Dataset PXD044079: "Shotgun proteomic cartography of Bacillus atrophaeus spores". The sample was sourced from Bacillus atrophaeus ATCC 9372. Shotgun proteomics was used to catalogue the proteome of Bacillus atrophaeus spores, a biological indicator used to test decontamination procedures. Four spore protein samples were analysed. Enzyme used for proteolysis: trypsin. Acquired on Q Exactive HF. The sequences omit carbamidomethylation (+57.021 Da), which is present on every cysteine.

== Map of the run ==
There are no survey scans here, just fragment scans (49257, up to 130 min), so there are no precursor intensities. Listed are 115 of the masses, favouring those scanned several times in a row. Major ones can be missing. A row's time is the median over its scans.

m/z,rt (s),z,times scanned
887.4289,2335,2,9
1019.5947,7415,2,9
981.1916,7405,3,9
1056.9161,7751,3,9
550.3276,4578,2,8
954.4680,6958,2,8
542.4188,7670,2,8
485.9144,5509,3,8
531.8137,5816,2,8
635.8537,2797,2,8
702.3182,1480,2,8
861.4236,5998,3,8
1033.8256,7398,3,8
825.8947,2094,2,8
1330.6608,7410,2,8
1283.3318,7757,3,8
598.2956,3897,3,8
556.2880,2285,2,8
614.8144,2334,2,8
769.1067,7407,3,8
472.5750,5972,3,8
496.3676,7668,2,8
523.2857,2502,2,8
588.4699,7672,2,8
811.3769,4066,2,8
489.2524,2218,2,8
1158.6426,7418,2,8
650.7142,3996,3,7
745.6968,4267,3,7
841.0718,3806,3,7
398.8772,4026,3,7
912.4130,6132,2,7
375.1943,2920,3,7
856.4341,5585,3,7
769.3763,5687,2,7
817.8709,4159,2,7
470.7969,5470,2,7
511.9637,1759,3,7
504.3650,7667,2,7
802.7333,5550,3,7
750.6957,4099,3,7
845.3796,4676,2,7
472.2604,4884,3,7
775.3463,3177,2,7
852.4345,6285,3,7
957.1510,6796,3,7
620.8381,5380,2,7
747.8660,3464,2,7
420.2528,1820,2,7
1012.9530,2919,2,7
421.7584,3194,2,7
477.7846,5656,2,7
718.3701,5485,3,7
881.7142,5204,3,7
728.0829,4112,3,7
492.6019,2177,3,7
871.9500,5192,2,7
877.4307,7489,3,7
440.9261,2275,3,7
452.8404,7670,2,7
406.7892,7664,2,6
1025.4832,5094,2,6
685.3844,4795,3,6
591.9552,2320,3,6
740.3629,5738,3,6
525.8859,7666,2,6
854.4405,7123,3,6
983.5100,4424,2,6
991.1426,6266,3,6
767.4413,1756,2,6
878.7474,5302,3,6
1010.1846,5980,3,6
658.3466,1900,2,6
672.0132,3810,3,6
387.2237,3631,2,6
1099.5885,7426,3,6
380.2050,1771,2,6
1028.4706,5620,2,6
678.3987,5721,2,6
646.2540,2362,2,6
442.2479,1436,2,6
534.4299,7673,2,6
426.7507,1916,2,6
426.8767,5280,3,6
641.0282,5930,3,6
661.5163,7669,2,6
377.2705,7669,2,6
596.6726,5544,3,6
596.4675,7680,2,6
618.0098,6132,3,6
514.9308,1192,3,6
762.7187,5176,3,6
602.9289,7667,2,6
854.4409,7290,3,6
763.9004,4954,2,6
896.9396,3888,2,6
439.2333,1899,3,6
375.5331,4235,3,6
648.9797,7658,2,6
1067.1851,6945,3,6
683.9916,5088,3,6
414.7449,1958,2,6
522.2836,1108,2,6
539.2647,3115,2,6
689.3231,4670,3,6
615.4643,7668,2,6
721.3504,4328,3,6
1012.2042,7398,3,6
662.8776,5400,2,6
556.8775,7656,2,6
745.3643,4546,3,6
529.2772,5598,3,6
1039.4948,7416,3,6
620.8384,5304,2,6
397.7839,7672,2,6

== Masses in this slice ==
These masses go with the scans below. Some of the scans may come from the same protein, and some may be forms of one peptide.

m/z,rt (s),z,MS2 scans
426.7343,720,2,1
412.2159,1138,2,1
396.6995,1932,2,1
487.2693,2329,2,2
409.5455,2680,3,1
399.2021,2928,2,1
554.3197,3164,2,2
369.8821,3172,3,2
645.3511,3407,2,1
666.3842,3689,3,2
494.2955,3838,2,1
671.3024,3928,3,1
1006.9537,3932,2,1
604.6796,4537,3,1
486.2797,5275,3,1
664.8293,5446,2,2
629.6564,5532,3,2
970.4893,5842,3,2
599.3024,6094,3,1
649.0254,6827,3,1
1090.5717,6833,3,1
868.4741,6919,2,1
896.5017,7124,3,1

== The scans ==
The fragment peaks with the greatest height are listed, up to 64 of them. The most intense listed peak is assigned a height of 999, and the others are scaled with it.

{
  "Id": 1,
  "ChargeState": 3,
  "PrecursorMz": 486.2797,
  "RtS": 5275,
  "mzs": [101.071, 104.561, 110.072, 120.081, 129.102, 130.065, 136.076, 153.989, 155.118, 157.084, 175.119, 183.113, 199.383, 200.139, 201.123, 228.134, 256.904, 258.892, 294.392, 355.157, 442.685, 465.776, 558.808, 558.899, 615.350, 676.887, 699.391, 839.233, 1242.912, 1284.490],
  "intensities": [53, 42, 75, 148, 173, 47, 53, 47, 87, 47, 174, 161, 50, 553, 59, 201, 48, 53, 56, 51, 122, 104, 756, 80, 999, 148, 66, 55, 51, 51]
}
Hits:
1. NLIGETIQSIGRR (0.90)
From: Formamidopyrimidine-DNA glycosylase (mutM, A0ABM5LZP0)
Matched peaks: y1+ = 175.119, y8++ = 465.776, y10++ = 558.808, y11++ = 615.350, b2+ = 228.134, y6-NH3+ = 699.391, a2+ = 200.139, int SI-H2O = 183.113, int SI = 201.123, immonium Q = 101.071

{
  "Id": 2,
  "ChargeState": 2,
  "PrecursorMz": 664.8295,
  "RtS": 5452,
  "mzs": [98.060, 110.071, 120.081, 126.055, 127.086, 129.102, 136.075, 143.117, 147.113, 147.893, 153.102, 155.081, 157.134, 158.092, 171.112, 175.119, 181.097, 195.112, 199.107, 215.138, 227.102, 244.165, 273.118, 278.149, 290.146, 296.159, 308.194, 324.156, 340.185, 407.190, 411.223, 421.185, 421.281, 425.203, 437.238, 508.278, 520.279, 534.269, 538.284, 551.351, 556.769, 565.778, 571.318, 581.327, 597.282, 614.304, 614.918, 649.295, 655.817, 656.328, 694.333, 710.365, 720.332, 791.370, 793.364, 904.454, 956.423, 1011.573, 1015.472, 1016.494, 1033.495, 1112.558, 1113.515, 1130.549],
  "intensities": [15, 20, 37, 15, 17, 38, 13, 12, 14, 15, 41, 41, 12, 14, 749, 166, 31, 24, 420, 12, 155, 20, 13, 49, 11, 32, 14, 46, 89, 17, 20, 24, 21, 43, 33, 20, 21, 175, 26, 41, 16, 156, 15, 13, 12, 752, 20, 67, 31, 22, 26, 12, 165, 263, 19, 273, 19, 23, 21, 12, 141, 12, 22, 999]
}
Hits:
1. TPPELAADIMDR (0.99)
From: Cell shape-determining protein MreB (mreB, A0ABN3ZG78)
Matched peaks: y1+ = 175.119, y2+ = 290.146, y3+ = 421.185, y4+ = 534.269, y5+ = 649.295, y6+ = 720.332, y7+ = 791.370, y8+ = 904.454, y9+ = 1033.495, y10+ = 1130.549, y10++ = 565.778, y11++ = 614.304, b2+ = 199.107, b3+ = 296.159, b4+ = 425.203, b5+ = 538.284, y1-NH3+ = 158.092, y2-NH3+ = 273.118, y10-NH3+ = 1113.515, y10-H2O++ = 556.769, b2-H2O+ = 181.097, b3-H2O+ = 278.149, b4-H2O+ = 407.190, b5-H2O+ = 520.279, a2+ = 171.112, parent-H2O++ = 655.817, int PP = 195.112, int PE = 227.102, int PPE = 324.156, int PEL = 340.185, int PELA = 411.223, int PPEL = 437.238, int PPELA = 508.278, int PELAAD = 597.282

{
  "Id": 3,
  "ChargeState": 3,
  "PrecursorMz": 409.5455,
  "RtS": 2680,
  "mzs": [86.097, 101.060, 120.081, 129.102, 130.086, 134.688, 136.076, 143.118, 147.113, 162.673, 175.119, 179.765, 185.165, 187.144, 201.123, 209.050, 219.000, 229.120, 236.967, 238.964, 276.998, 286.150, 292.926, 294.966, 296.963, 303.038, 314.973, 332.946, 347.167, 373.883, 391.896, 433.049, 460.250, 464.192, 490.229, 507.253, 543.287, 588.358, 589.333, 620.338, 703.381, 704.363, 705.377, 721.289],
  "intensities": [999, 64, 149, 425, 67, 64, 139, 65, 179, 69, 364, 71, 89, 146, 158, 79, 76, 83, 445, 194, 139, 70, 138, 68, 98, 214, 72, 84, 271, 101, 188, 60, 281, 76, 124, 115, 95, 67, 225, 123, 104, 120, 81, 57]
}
Hits:
1. KTYNLM[Oxidation]IGDR (0.99)
From: Cell shape-determining protein MreB (mreB, A0ABN3ZG78)
Matched peaks: y1+ = 175.119, y3+ = 347.167, y4+ = 460.250, b4+ = 507.253, b5+ = 620.338, y5-CH4SO+ = 543.287, b4-NH3+ = 490.229, immonium L/I = 86.097, immonium Y = 136.076

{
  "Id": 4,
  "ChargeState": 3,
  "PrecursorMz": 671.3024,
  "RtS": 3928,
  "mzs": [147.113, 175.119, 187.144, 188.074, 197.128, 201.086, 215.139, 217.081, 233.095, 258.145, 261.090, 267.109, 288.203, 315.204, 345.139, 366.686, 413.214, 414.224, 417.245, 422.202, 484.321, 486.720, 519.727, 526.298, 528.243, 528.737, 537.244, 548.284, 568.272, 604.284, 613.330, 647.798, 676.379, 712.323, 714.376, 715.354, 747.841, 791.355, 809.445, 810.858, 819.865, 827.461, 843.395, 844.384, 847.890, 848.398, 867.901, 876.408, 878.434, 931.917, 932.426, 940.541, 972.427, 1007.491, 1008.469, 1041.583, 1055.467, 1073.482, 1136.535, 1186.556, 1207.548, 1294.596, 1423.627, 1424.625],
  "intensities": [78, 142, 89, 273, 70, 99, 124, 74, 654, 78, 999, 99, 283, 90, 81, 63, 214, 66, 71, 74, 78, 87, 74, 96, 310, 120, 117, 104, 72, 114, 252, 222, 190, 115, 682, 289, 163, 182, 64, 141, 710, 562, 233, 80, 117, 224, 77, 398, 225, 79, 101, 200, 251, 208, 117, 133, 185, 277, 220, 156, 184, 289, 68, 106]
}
Hits:
1. MEIGSAESAEESDKMEIR (0.99)
From: Cell shape-determining protein MreB (mreB, A0ABN3ZG78)
Matched peaks: y1+ = 175.119, y2+ = 288.203, y3+ = 417.245, y4+ = 548.284, y5+ = 676.379, y7+ = 878.434, y8+ = 1007.491, y9+ = 1136.535, y10+ = 1207.548, y10++ = 604.284, y11+ = 1294.596, y11++ = 647.798, y12+ = 1423.627, y12++ = 712.323, y13++ = 747.841, y14++ = 791.355, y15++ = 819.865, y16++ = 876.408, b2+ = 261.090, y15-H2O++ = 810.858, y16-NH3++ = 867.901, y17-H2O++ = 931.917, y17-NH3++ = 932.426, a2+ = 233.095, int AE = 201.086, int IGS = 258.145, int GSAE = 345.139, y12+ 13C = 1424.625
Probably mixed in: TDLRGGDQETLLTSIHEK, charge 3, m/z 671.68; its peaks: y1+ = 147.113, b2+ = 217.081, y3+ = 413.214, y4+ = 526.298, y5+ = 613.330, y6+ = 714.376, y7+ = 827.461, b8+ = 843.395, y8+ = 940.541, b10+ = 1073.482

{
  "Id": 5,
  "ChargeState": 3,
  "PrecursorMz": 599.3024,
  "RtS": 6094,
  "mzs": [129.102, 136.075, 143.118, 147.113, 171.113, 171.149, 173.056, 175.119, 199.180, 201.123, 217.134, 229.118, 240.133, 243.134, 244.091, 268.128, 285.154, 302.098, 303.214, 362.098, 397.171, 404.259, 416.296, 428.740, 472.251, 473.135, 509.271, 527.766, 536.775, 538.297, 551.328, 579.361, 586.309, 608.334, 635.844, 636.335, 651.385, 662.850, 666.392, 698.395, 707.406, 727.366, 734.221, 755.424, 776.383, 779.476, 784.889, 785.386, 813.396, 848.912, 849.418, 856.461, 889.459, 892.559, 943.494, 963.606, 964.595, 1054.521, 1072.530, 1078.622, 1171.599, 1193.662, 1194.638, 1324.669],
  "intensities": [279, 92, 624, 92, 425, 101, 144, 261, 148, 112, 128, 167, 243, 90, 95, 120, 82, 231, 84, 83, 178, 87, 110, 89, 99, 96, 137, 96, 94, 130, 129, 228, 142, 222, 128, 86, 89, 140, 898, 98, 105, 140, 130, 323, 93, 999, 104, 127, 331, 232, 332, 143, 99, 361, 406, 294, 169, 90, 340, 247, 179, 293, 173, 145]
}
Hits:
1. VAGDEMDDAIISYIRK (0.99)
From: Cell shape-determining protein MreB (mreB, A0ABN3ZG78)
Matched peaks: y1+ = 147.113, y2+ = 303.214, y3+ = 416.296, y4+ = 579.361, y5+ = 666.392, y6+ = 779.476, y7+ = 892.559, y8+ = 963.606, y9+ = 1078.622, y10+ = 1193.662, y11++ = 662.850, y12++ = 727.366, y13++ = 784.889, y14++ = 813.396, y15++ = 848.912, b2+ = 171.113, y1-H2O+ = 129.102, a2+ = 143.118, int GD = 173.056, int IS = 201.123, int AGD = 244.091, int GDE = 302.098, immonium Y = 136.075, y13++ 13C = 785.386, y15++ 13C = 849.418
Probably mixed in: QGVEIVVESTGFFTKR, charge 3, m/z 599.66; its peaks: y1+ = 175.119, b3+ = 285.154, y3+ = 404.259, y4+ = 551.328, y5+ = 698.395, y6+ = 755.424, y7+ = 856.461, y8+ = 943.494

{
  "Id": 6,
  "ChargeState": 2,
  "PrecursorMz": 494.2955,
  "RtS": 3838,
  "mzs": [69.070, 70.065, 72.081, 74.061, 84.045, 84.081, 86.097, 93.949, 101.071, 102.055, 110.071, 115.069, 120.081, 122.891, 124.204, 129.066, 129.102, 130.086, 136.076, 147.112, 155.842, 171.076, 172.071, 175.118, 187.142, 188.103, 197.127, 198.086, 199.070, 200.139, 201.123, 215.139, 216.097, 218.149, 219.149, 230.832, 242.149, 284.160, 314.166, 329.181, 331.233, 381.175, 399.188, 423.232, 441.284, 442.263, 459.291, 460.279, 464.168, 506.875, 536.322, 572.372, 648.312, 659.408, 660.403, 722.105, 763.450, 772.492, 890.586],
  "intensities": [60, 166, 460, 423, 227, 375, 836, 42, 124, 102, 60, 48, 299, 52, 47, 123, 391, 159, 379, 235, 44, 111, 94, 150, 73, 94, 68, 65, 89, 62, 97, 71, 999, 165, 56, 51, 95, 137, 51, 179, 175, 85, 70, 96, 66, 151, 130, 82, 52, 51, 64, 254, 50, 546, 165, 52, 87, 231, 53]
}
Hits:
1. TNISIQLAK (0.99)
From: tRNA dimethylallyltransferase (miaA, A0ABN3ZA88)
Matched peaks: y1+ = 147.112, y2+ = 218.149, y3+ = 331.233, y4+ = 459.291, y5+ = 572.372, y6+ = 659.408, y7+ = 772.492, b2+ = 216.097, b3+ = 329.181, y1-H2O+ = 129.102, y1-NH3+ = 130.086, y2-H2O+ = 200.139, y2-NH3+ = 201.123, y4-H2O+ = 441.284, y4-NH3+ = 442.263, b2-H2O+ = 198.086, b2-NH3+ = 199.070, b4-NH3+ = 399.188, a1+ = 74.061, a2+ = 188.103, int IQ = 242.149, immonium Q-NH3 = 84.045, immonium K-NH3 = 84.081, immonium L/I = 86.097, immonium Q = 101.071

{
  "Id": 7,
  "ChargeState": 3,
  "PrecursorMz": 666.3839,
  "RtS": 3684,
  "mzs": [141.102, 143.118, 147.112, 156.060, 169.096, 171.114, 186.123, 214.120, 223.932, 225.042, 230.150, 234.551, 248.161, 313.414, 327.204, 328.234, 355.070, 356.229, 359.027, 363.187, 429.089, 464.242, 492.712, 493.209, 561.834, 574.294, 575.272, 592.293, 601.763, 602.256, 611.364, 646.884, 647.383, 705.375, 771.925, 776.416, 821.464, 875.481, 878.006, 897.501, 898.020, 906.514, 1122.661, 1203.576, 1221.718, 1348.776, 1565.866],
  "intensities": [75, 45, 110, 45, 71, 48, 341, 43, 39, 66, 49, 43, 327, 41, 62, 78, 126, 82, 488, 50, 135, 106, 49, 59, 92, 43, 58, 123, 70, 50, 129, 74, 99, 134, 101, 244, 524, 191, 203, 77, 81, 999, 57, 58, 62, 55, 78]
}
Hits:
1. GKGIVVREPSVVALQTDTK (0.99)
From: Cell shape-determining protein MreB (mreB, A0ABN3ZG78)
Matched peaks: y1+ = 147.112, y2+ = 248.161, y3+ = 363.187, y4+ = 464.242, y5+ = 592.293, y6+ = 705.375, y7+ = 776.416, y8+ = 875.481, y14++ = 771.925, y15++ = 821.464, y16++ = 878.006, y17++ = 906.514, b2+ = 186.123, b4+ = 356.229, b11+ = 1122.661, b11++ = 561.834, b12+ = 1221.718, b12++ = 611.364, b13++ = 646.884, y2-H2O+ = 230.150, y5-NH3+ = 575.272, y17-H2O++ = 897.501, b2-NH3+ = 169.096, a4+ = 328.234, int GI-CO = 143.118, int GI = 171.114, b13++ 13C = 647.383

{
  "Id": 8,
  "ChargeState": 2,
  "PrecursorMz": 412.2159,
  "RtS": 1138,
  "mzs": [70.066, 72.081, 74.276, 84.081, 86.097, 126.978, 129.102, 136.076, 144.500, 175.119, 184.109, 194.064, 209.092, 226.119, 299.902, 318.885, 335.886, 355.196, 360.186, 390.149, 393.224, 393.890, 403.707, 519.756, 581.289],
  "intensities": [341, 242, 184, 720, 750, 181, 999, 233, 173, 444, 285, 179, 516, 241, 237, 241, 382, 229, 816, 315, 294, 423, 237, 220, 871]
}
Hits:
1. NKGMFAR (0.99)
From: Cell shape-determining protein MreB (mreB, A0ABN3ZG78)
Matched peaks: y1+ = 175.119, y3+ = 393.224, y5+ = 581.289, y6++ = 355.196, b2-NH3+ = 226.119, parent-NH3++ = 403.707, immonium K-NH3 = 84.081

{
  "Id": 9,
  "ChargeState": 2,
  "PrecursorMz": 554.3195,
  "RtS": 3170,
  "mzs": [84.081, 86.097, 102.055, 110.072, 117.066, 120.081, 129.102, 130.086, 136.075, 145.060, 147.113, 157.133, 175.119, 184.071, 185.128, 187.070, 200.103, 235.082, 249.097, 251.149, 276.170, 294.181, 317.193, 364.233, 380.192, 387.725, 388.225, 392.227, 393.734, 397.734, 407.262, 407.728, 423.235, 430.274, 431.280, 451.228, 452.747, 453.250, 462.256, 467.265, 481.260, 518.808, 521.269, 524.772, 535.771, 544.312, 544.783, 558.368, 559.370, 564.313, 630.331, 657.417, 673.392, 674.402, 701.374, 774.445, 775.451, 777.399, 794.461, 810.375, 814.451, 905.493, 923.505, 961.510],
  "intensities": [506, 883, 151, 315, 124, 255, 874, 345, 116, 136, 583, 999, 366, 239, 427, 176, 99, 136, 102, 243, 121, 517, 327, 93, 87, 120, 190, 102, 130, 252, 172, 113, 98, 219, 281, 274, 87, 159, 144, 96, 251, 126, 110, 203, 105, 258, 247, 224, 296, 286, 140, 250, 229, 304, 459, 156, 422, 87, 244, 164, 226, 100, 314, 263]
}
Hits:
1. ALEHIHLFK (0.99)
From: Cell shape-determining protein MreB (mreB, A0ABN3ZG78)
Matched peaks: y1+ = 147.113, y2+ = 294.181, y3+ = 407.262, y4+ = 544.312, y5+ = 657.417, y6+ = 794.461, y6++ = 397.734, y7+ = 923.505, y7++ = 462.256, y8++ = 518.808, b2+ = 185.128, b4+ = 451.228, b5+ = 564.313, b6+ = 701.374, b7+ = 814.451, b7++ = 407.728, b8+ = 961.510, b8++ = 481.260, y1-H2O+ = 129.102, y1-NH3+ = 130.086, y2-H2O+ = 276.170, y7-H2O+ = 905.493, y7-H2O++ = 453.250, a2+ = 157.133, a4+ = 423.235, int HI = 251.149, int IHL = 364.233, int LEH = 380.192, immonium K-NH3 = 84.081, immonium L/I = 86.097, immonium E = 102.055, immonium H = 110.072, immonium F = 120.081

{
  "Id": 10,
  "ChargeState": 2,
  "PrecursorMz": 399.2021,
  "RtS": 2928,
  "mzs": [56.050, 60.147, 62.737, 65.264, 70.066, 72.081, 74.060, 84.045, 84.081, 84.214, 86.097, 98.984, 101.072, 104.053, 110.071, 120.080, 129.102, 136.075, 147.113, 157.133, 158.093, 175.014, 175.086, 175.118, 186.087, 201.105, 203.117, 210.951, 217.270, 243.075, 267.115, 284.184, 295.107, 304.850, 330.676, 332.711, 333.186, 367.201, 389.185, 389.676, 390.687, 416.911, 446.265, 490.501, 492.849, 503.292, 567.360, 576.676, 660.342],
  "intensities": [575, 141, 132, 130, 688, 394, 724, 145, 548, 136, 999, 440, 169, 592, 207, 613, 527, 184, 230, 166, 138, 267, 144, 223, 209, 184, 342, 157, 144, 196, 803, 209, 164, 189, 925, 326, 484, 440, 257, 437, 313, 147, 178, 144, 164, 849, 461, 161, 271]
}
Hits:
1. M[Oxidation]FGIGTR (0.99)
From: Cell shape-determining protein MreB (mreB, A0ABN3ZG78)
Matched peaks: y1+ = 175.118, y3+ = 333.186, y4+ = 446.265, y5+ = 503.292, b2+ = 295.107, y1-NH3+ = 158.093, a2+ = 267.115, parent-CH4SO++ = 367.201, parent-NH3++ = 390.687, immonium T = 74.060, immonium L/I = 86.097, immonium M = 104.053, immonium F = 120.080

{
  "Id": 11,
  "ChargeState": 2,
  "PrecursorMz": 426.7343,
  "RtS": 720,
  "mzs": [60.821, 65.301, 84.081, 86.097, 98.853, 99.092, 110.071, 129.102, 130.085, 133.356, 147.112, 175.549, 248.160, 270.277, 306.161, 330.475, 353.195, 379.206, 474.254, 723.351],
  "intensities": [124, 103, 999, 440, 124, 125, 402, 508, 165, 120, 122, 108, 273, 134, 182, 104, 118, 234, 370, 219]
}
Hits:
1. AGIHPETK (0.80)
From: Formamidopyrimidine-DNA glycosylase (mutM, A0ABM5LZP0), if the peptide is right
Matched peaks: y1+ = 147.112, y2+ = 248.160, y4+ = 474.254, y5++ = 306.161, b4+ = 379.206, y1-H2O+ = 129.102, y1-NH3+ = 130.085, immonium K-NH3 = 84.081, immonium L/I = 86.097, immonium H = 110.071

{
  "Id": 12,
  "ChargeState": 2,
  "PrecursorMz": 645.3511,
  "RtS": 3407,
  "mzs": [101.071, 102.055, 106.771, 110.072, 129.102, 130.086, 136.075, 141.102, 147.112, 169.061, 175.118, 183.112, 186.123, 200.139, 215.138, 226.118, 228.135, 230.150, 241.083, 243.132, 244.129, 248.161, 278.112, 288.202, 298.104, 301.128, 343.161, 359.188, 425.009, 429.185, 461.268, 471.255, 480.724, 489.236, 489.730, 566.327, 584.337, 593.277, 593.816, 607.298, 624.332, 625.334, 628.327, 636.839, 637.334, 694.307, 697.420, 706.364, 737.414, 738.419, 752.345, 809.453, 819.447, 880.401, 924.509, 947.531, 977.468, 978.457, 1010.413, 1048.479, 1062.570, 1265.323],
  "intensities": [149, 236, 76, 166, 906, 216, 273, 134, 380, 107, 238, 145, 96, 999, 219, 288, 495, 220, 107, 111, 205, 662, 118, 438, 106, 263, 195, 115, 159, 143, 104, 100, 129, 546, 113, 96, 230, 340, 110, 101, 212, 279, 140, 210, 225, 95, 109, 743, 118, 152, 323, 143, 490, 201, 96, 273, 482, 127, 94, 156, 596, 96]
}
Hits:
1. NLDKIISEETK (0.99)
From: Cell shape-determining protein MreB (mreB, A0ABN3ZG78)
Matched peaks: y1+ = 147.112, y2+ = 248.161, y5+ = 593.277, y6+ = 706.364, y7+ = 819.447, y8+ = 947.531, y9+ = 1062.570, b2+ = 228.135, b3+ = 343.161, b4+ = 471.255, b5+ = 584.337, b6+ = 697.420, y1-H2O+ = 129.102, y1-NH3+ = 130.086, y2-H2O+ = 230.150, y3-H2O+ = 359.188, b5-H2O+ = 566.327, a2+ = 200.139, parent-NH3++ = 636.839, int DK = 244.129, immonium E = 102.055

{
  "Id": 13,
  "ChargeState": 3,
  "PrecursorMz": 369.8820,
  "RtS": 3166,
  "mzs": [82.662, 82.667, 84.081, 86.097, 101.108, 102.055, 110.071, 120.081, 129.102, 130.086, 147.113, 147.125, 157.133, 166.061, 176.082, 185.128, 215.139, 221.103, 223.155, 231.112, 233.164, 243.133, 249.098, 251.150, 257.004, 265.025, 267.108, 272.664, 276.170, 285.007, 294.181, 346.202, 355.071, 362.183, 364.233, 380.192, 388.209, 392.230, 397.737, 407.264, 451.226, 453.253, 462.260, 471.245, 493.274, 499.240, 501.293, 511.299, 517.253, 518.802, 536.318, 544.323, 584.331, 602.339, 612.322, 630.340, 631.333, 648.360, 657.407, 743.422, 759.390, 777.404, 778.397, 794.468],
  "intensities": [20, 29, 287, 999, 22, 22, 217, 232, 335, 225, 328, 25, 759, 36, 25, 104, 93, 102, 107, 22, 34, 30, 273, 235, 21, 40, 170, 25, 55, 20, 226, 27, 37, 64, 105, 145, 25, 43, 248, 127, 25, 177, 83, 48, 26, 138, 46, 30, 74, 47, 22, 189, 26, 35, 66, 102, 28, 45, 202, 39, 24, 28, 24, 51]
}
Same neutral mass as scan 9, at another charge and at about the same time. Recurring here: scan 9's y2+, y3+, y4+, y5+, y6+, y6++, y7++ and y8++.
Hits:
1. ALEHIHLFK (0.99)
From: Cell shape-determining protein MreB (mreB, A0ABN3ZG78)
Matched peaks: y1+ = 147.113, y2+ = 294.181, y3+ = 407.264, y4+ = 544.323, y4++ = 272.664, y5+ = 657.407, y6+ = 794.468, y6++ = 397.737, y7++ = 462.260, y8++ = 518.802, y8+++ = 346.202, b2+ = 185.128, b4+ = 451.226, y1-H2O+ = 129.102, y1-NH3+ = 130.086, y2-H2O+ = 276.170, y7-H2O++ = 453.253, a2+ = 157.133, int LE-CO = 215.139, int HI-CO = 223.155, int LE = 243.133, int EH-H2O = 249.098, int HI = 251.150, int EH = 267.108, int LEH-H2O = 362.183, int IHL = 364.233, int LEH = 380.192, int HIH = 388.209, int LEHI = 493.274, int HIHL = 501.293, int IHLF = 511.299, int EHIH = 517.253, immonium K-NH3 = 84.081, immonium L/I = 86.097, immonium K = 101.108, immonium E = 102.055, immonium H = 110.071, immonium F = 120.081

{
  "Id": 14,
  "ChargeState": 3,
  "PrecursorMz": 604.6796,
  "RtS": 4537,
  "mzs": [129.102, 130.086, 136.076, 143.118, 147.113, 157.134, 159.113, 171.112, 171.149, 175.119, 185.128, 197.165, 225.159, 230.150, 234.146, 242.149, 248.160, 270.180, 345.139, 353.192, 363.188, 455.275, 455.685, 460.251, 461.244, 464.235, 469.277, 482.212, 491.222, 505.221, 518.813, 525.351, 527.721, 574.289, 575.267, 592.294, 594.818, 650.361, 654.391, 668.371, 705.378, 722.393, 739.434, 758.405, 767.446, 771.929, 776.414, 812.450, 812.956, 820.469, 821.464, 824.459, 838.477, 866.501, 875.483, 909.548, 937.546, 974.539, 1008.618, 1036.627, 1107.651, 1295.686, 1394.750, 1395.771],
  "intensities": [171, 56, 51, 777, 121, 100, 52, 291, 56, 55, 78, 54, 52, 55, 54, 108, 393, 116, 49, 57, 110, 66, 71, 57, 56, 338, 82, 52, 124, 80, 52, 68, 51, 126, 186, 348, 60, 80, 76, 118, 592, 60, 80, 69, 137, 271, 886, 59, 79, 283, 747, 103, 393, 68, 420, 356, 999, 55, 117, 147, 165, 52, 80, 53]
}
Relative to scan 7, this peptide measures about 185.11 Da lighter. Recurring here: that scan's y3+, y4+, y5+, y6+, y7+, y8+, y14++ and y15++. Shifted by that mass, divided by the ion's charge: scan 7's b4+ to 171.112 (b2+ here), b11+ to 937.546 (b9+ here), b11++ to 469.277 (b9++ here), b12++ to 518.813 (b10++ here).
Hits:
1. GIVVREPSVVALQTDTK (0.99)
From: Cell shape-determining protein MreB (mreB, A0ABN3ZG78)
Matched peaks: y1+ = 147.113, y2+ = 248.160, y3+ = 363.188, y4+ = 464.235, y5+ = 592.294, y6+ = 705.378, y6++ = 353.192, y7+ = 776.414, y8+ = 875.483, y13++ = 722.393, y14++ = 771.929, y15++ = 821.464, b2+ = 171.112, b3+ = 270.180, b5+ = 525.351, b6+ = 654.391, b8+ = 838.477, b9+ = 937.546, b9++ = 469.277, b10++ = 518.813, b11+ = 1107.651, y1-H2O+ = 129.102, y1-NH3+ = 130.086, y2-H2O+ = 230.150, y5-NH3+ = 575.267, y7-H2O+ = 758.405, y15-H2O++ = 812.450, y15-NH3++ = 812.956, b8-H2O+ = 820.469, b16-H2O++ = 824.459, a2+ = 143.118, a9+ = 909.548, int AL-CO = 157.134, int AL = 185.128, int LQ = 242.149, int QTD = 345.139

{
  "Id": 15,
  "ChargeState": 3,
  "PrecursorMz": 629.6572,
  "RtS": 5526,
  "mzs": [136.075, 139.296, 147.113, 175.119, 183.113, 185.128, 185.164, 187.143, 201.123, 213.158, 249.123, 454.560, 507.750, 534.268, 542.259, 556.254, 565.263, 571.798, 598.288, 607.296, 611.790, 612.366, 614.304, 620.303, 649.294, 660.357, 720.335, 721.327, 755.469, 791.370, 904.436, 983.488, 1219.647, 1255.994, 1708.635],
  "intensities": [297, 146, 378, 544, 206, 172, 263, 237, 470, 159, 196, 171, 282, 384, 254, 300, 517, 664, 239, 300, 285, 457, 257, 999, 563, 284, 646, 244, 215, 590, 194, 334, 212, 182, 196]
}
Against scan 2, the neutral mass is about 558.31 Da heavier. Shared peaks include scan 2's y1+, y4+, y5+, y6+, y7+ and y11++. Moved by the same mass: that scan's b4+ to 983.488 (b9+ here).
Hits:
1. STLEKTPPELAADIMDR (0.90)
From: Cell shape-determining protein MreB (mreB, A0ABN3ZG78)
Matched peaks: y1+ = 175.119, y4+ = 534.268, y5+ = 649.294, y6+ = 720.335, y7+ = 791.370, y11++ = 614.304, b6+ = 660.357, b9+ = 983.488

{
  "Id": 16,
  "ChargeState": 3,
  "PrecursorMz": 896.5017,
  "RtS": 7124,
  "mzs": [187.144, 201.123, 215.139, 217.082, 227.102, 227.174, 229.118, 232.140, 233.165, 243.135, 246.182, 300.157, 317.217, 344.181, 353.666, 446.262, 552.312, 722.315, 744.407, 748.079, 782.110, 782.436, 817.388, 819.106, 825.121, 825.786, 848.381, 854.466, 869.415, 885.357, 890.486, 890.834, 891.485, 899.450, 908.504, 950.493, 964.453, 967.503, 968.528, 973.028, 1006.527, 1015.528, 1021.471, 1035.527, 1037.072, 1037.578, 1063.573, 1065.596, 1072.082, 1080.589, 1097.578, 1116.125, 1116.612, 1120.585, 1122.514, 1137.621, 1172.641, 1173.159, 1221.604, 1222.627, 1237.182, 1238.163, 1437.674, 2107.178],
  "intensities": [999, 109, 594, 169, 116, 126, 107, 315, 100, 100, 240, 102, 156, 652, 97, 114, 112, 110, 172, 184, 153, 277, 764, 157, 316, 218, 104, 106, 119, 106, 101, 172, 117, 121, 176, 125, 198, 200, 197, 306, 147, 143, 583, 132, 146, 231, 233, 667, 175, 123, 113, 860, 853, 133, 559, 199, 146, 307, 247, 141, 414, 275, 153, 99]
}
Hits:
1. TIEITGKEISNALRDTVSTIVEAVK (0.99)
From: Cell shape-determining protein MreB (mreB, A0ABN3ZG78)
Matched peaks: y2+ = 246.182, y3+ = 317.217, y4+ = 446.262, y17++ = 908.504, y18++ = 973.028, y19++ = 1037.072, y20++ = 1065.596, y21++ = 1116.125, y22++ = 1172.641, y22+++ = 782.110, y23++ = 1237.182, y23+++ = 825.121, b2+ = 215.139, b3+ = 344.181, b19++ = 1015.528, b20++ = 1072.082, b8-H2O+ = 854.466, b9-NH3+ = 968.528, b19-H2O++ = 1006.527, b20-NH3++ = 1063.573, a2+ = 187.144, parent-H2O+++ = 890.486, parent-NH3+++ = 890.834, int IS = 201.123, int DT = 217.082, int VE = 229.118, int IE = 243.135, int VEA = 300.157, y19++ 13C = 1037.578

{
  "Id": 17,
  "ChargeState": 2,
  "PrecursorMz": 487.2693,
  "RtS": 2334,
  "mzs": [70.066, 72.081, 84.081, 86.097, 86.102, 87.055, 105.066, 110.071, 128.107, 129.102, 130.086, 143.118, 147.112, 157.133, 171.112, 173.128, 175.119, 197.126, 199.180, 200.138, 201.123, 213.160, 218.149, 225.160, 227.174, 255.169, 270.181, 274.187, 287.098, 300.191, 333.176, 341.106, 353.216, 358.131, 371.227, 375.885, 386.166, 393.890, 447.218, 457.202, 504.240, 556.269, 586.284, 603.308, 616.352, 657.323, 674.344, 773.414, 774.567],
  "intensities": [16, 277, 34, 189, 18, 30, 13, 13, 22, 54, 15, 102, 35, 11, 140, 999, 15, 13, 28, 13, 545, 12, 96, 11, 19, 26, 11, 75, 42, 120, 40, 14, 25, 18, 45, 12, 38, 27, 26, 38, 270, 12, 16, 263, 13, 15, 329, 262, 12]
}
Hits:
1. SIVAVGNDAK (0.99)
From: Cell shape-determining protein MreB (mreB, A0ABN3ZG78)
Matched peaks: y1+ = 147.112, y2+ = 218.149, y3+ = 333.176, y4+ = 447.218, y5+ = 504.240, y6+ = 603.308, y7+ = 674.344, y8+ = 773.414, b2+ = 201.123, b3+ = 300.191, b4+ = 371.227, y1-H2O+ = 129.102, y1-NH3+ = 130.086, y2-H2O+ = 200.138, y6-NH3+ = 586.284, y7-NH3+ = 657.323, b4-H2O+ = 353.216, a2+ = 173.128, int VA-CO = 143.118, int VA = 171.112, int IV = 213.160, int VAV = 270.181, int GND = 287.098, int VGND = 386.166, immonium V = 72.081, immonium K-NH3 = 84.081, immonium L/I = 86.097, immonium N = 87.055

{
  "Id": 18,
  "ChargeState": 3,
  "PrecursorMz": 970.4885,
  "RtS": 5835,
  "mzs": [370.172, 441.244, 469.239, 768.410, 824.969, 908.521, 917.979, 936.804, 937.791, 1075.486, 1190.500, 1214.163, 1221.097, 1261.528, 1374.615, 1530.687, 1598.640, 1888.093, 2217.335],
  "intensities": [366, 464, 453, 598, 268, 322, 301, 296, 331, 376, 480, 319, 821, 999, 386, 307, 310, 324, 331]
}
Hits:
1. TPGNVVALRPMKDGVIADYETTATMMK (0.90)
From: Cell shape-determining protein MreB (mreB, A0ABN3ZG78)
Matched peaks: y9+ = 1075.486, y10+ = 1190.500, y11+ = 1261.528, y12+ = 1374.615, y14+ = 1530.687, y22++ = 1221.097, y26+++ = 936.804, b4+ = 370.172, b5+ = 469.239, b9+ = 908.521, b15++ = 768.410, b16++ = 824.969, b18++ = 917.979, a5+ = 441.244

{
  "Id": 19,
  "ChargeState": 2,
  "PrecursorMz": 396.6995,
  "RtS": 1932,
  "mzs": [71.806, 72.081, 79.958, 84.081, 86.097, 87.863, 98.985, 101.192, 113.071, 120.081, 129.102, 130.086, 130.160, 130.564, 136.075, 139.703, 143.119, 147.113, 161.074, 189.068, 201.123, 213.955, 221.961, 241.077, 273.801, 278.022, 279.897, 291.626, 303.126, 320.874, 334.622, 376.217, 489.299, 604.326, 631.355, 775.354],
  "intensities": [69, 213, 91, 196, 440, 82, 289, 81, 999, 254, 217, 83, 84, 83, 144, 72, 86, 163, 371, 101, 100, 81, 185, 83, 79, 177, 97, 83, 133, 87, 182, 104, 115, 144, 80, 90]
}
Hits:
1. GMDIGTAK (0.99)
From: tRNA dimethylallyltransferase (miaA, A0ABN3ZA88)
Matched peaks: y1+ = 147.113, y4+ = 376.217, y5+ = 489.299, y6+ = 604.326, b2+ = 189.068, y1-H2O+ = 129.102, y1-NH3+ = 130.086, y2-NH3+ = 201.123, a2+ = 161.074, immonium K-NH3 = 84.081, immonium L/I = 86.097

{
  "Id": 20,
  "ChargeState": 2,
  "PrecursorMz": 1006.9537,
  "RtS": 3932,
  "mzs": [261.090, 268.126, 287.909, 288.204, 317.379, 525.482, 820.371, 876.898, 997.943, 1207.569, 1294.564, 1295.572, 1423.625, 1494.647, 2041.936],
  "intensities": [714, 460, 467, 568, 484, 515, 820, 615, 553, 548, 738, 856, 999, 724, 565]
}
Hits:
1. MEIGSAESAEESDKMEIR with an M+1 precursor (0.90)
From: Cell shape-determining protein MreB (mreB, A0ABN3ZG78)
Matched peaks: y2+ = 288.204, y10+ = 1207.569, y12+ = 1423.625, y13+ = 1494.647, b2+ = 261.090, parent-NH3++ = 997.943

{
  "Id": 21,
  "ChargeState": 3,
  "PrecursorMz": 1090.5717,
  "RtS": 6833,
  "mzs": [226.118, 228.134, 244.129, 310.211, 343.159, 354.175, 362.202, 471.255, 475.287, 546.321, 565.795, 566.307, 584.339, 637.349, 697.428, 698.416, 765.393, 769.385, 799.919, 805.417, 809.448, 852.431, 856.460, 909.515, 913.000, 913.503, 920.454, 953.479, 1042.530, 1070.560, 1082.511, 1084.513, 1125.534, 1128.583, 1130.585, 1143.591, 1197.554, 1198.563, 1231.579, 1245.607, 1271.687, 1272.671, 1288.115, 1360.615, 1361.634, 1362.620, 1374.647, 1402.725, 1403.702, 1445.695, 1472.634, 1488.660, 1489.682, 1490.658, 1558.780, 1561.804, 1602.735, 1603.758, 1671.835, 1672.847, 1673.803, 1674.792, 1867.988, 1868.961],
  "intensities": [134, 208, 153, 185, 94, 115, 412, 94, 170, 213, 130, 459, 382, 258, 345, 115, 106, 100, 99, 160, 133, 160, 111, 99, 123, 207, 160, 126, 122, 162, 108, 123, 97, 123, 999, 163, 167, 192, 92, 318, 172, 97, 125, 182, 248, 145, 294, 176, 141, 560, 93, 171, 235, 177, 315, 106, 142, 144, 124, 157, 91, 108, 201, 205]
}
Relative to scan 12, the neutral mass is about 1980.01 Da heavier. Recurring here: that scan's b2+, b3+, b4+, b5+ and b6+.
Hits:
1. NLDKIISEETKMPVLIAEDPLDCVAIGTGK (0.99)
From: Cell shape-determining protein MreB (mreB, A0ABN3ZG78)
Matched peaks: y4+ = 362.202, y5+ = 475.287, y6+ = 546.321, y8+ = 805.417, y9+ = 920.454, y11+ = 1130.585, y11++ = 565.795, y12+ = 1245.607, y13+ = 1374.647, y14+ = 1445.695, y15+ = 1558.780, y16+ = 1671.835, y18+ = 1867.988, b2+ = 228.134, b3+ = 343.159, b4+ = 471.255, b5+ = 584.339, b6+ = 697.428, b8+ = 913.503, b9+ = 1042.530, b10+ = 1143.591, b11+ = 1271.687, b12+ = 1402.725, b14++ = 799.919, b15++ = 856.460, b16++ = 913.000, b19++ = 1070.560, int DK = 244.129, int PVL = 310.211, y16+ 13C = 1672.847

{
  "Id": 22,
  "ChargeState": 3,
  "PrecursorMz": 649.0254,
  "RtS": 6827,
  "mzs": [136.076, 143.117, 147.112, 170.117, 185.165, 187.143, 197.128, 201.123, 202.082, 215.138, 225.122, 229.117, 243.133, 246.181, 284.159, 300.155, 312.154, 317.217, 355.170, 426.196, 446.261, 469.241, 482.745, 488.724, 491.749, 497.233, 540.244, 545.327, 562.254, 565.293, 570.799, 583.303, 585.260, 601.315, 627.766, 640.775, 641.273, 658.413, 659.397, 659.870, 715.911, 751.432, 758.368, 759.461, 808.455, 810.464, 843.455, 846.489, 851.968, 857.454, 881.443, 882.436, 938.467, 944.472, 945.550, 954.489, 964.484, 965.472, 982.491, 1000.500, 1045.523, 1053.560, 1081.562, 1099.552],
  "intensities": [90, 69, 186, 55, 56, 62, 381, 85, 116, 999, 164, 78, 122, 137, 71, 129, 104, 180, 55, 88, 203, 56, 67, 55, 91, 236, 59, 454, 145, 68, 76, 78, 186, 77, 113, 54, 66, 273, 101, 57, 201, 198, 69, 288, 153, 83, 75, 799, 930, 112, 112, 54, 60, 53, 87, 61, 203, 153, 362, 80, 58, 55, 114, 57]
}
Against scan 16, this peptide measures about 742.43 Da lighter. Recurring here: scan 16's y2+, y3+ and y4+.
Hits:
1. EISNALRDTVSTIVEAVK (0.99)
From: Cell shape-determining protein MreB (mreB, A0ABN3ZG78)
Matched peaks: y1+ = 147.112, y2+ = 246.181, y3+ = 317.217, y4+ = 446.261, y5+ = 545.327, y6+ = 658.413, y7+ = 759.461, y8+ = 846.489, y9+ = 945.550, y13++ = 715.911, y14++ = 751.432, y15++ = 808.455, y16++ = 851.968, b2+ = 243.133, b9+ = 1000.500, y16-NH3++ = 843.455, b2-H2O+ = 225.122, b3-H2O+ = 312.154, b4-H2O+ = 426.196, b5-H2O+ = 497.233, b8-H2O+ = 881.443, b8-NH3+ = 882.436, b9-H2O+ = 982.491, b9-H2O++ = 491.749, b10-H2O+ = 1081.562, a2+ = 215.138, int IS = 201.123, int SN = 202.082, int VE = 229.117, int VEA = 300.155

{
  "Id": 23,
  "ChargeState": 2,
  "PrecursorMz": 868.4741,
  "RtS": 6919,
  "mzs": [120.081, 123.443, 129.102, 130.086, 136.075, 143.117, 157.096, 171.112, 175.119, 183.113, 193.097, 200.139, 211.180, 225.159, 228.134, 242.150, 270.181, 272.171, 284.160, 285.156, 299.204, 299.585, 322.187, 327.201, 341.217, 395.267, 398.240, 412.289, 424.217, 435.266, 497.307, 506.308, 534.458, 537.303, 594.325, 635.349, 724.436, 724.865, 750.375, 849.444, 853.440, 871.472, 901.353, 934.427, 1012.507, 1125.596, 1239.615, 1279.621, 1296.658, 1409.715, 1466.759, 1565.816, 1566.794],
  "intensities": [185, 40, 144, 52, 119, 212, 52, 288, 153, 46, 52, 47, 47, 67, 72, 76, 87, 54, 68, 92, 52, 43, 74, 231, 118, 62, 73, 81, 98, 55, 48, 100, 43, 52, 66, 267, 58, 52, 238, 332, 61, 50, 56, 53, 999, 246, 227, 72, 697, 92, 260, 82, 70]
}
Hits:
1. AVVGLGNIYVDEALFR (0.99)
From: Formamidopyrimidine-DNA glycosylase (mutM, A0ABM5LZP0)
Matched peaks: y1+ = 175.119, y2+ = 322.187, y3+ = 435.266, y4+ = 506.308, y5+ = 635.349, y6+ = 750.375, y7+ = 849.444, y8+ = 1012.507, y9+ = 1125.596, y11+ = 1296.658, y13+ = 1466.759, y14+ = 1565.816, b2+ = 171.112, b3+ = 270.181, b4+ = 327.201, b6+ = 497.307, b8+ = 724.436, y11-NH3+ = 1279.621, b7-NH3+ = 594.325, a2+ = 143.117, a4+ = 299.204, int VG-CO = 129.102, int VG = 157.096, int NI-CO = 200.139, int NI = 228.134, int LGN = 285.156, int LGNI = 398.240, immonium F = 120.081, immonium Y = 136.075

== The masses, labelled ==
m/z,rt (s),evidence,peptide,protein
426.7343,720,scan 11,AGIHPETK (uncertain),"mutM, if the peptide is right"
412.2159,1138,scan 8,NKGMFAR,mreB
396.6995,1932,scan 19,GMDIGTAK,miaA
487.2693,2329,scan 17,SIVAVGNDAK,mreB
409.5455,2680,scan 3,KTYNLM[Oxidation]IGDR,mreB
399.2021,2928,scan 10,M[Oxidation]FGIGTR,mreB
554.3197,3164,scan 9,ALEHIHLFK,mreB
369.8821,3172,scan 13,ALEHIHLFK,mreB
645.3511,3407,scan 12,NLDKIISEETK,mreB
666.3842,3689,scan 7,GKGIVVREPSVVALQTDTK,mreB
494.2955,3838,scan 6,TNISIQLAK,miaA
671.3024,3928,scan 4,MEIGSAESAEESDKMEIR,mreB
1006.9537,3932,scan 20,MEIGSAESAEESDKMEIR with an M+1 precursor,mreB
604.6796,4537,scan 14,GIVVREPSVVALQTDTK,mreB
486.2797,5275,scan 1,NLIGETIQSIGRR,mutM
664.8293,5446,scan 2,TPPELAADIMDR,mreB
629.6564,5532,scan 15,STLEKTPPELAADIMDR,mreB
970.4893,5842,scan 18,TPGNVVALRPMKDGVIADYETTATMMK,mreB
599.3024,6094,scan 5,VAGDEMDDAIISYIRK,mreB
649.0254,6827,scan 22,EISNALRDTVSTIVEAVK,mreB
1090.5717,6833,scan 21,NLDKIISEETKMPVLIAEDPLDCVAIGTGK,mreB
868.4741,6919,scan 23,AVVGLGNIYVDEALFR,mutM
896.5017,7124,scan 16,TIEITGKEISNALRDTVSTIVEAVK,mreB

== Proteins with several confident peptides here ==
- Scans 1 and 23: 2 peptides of Formamidopyrimidine-DNA glycosylase (mutM, A0ABM5LZP0). These scans cover residues 46-58 and 168-183 of its 275 residues. Scan 11 may belong here too.
- Scans 2, 3, 4, 5, 7, 8, 9, 10, 12, 13, 14, 15, 16, 17, 18, 20, 21 and 22: 16 peptides of Cell shape-determining protein MreB (mreB, A0ABN3ZG78). These scans cover residues 1-7, 24-52, 58-84, 93-99, 182-206, 213-230, 241-282 and 295-333 of its 337 residues.
- Scans 6 and 19: 2 peptides of tRNA dimethylallyltransferase (miaA, A0ABN3ZA88). These scans cover residues 20-28 and 45-52 of its 314 residues.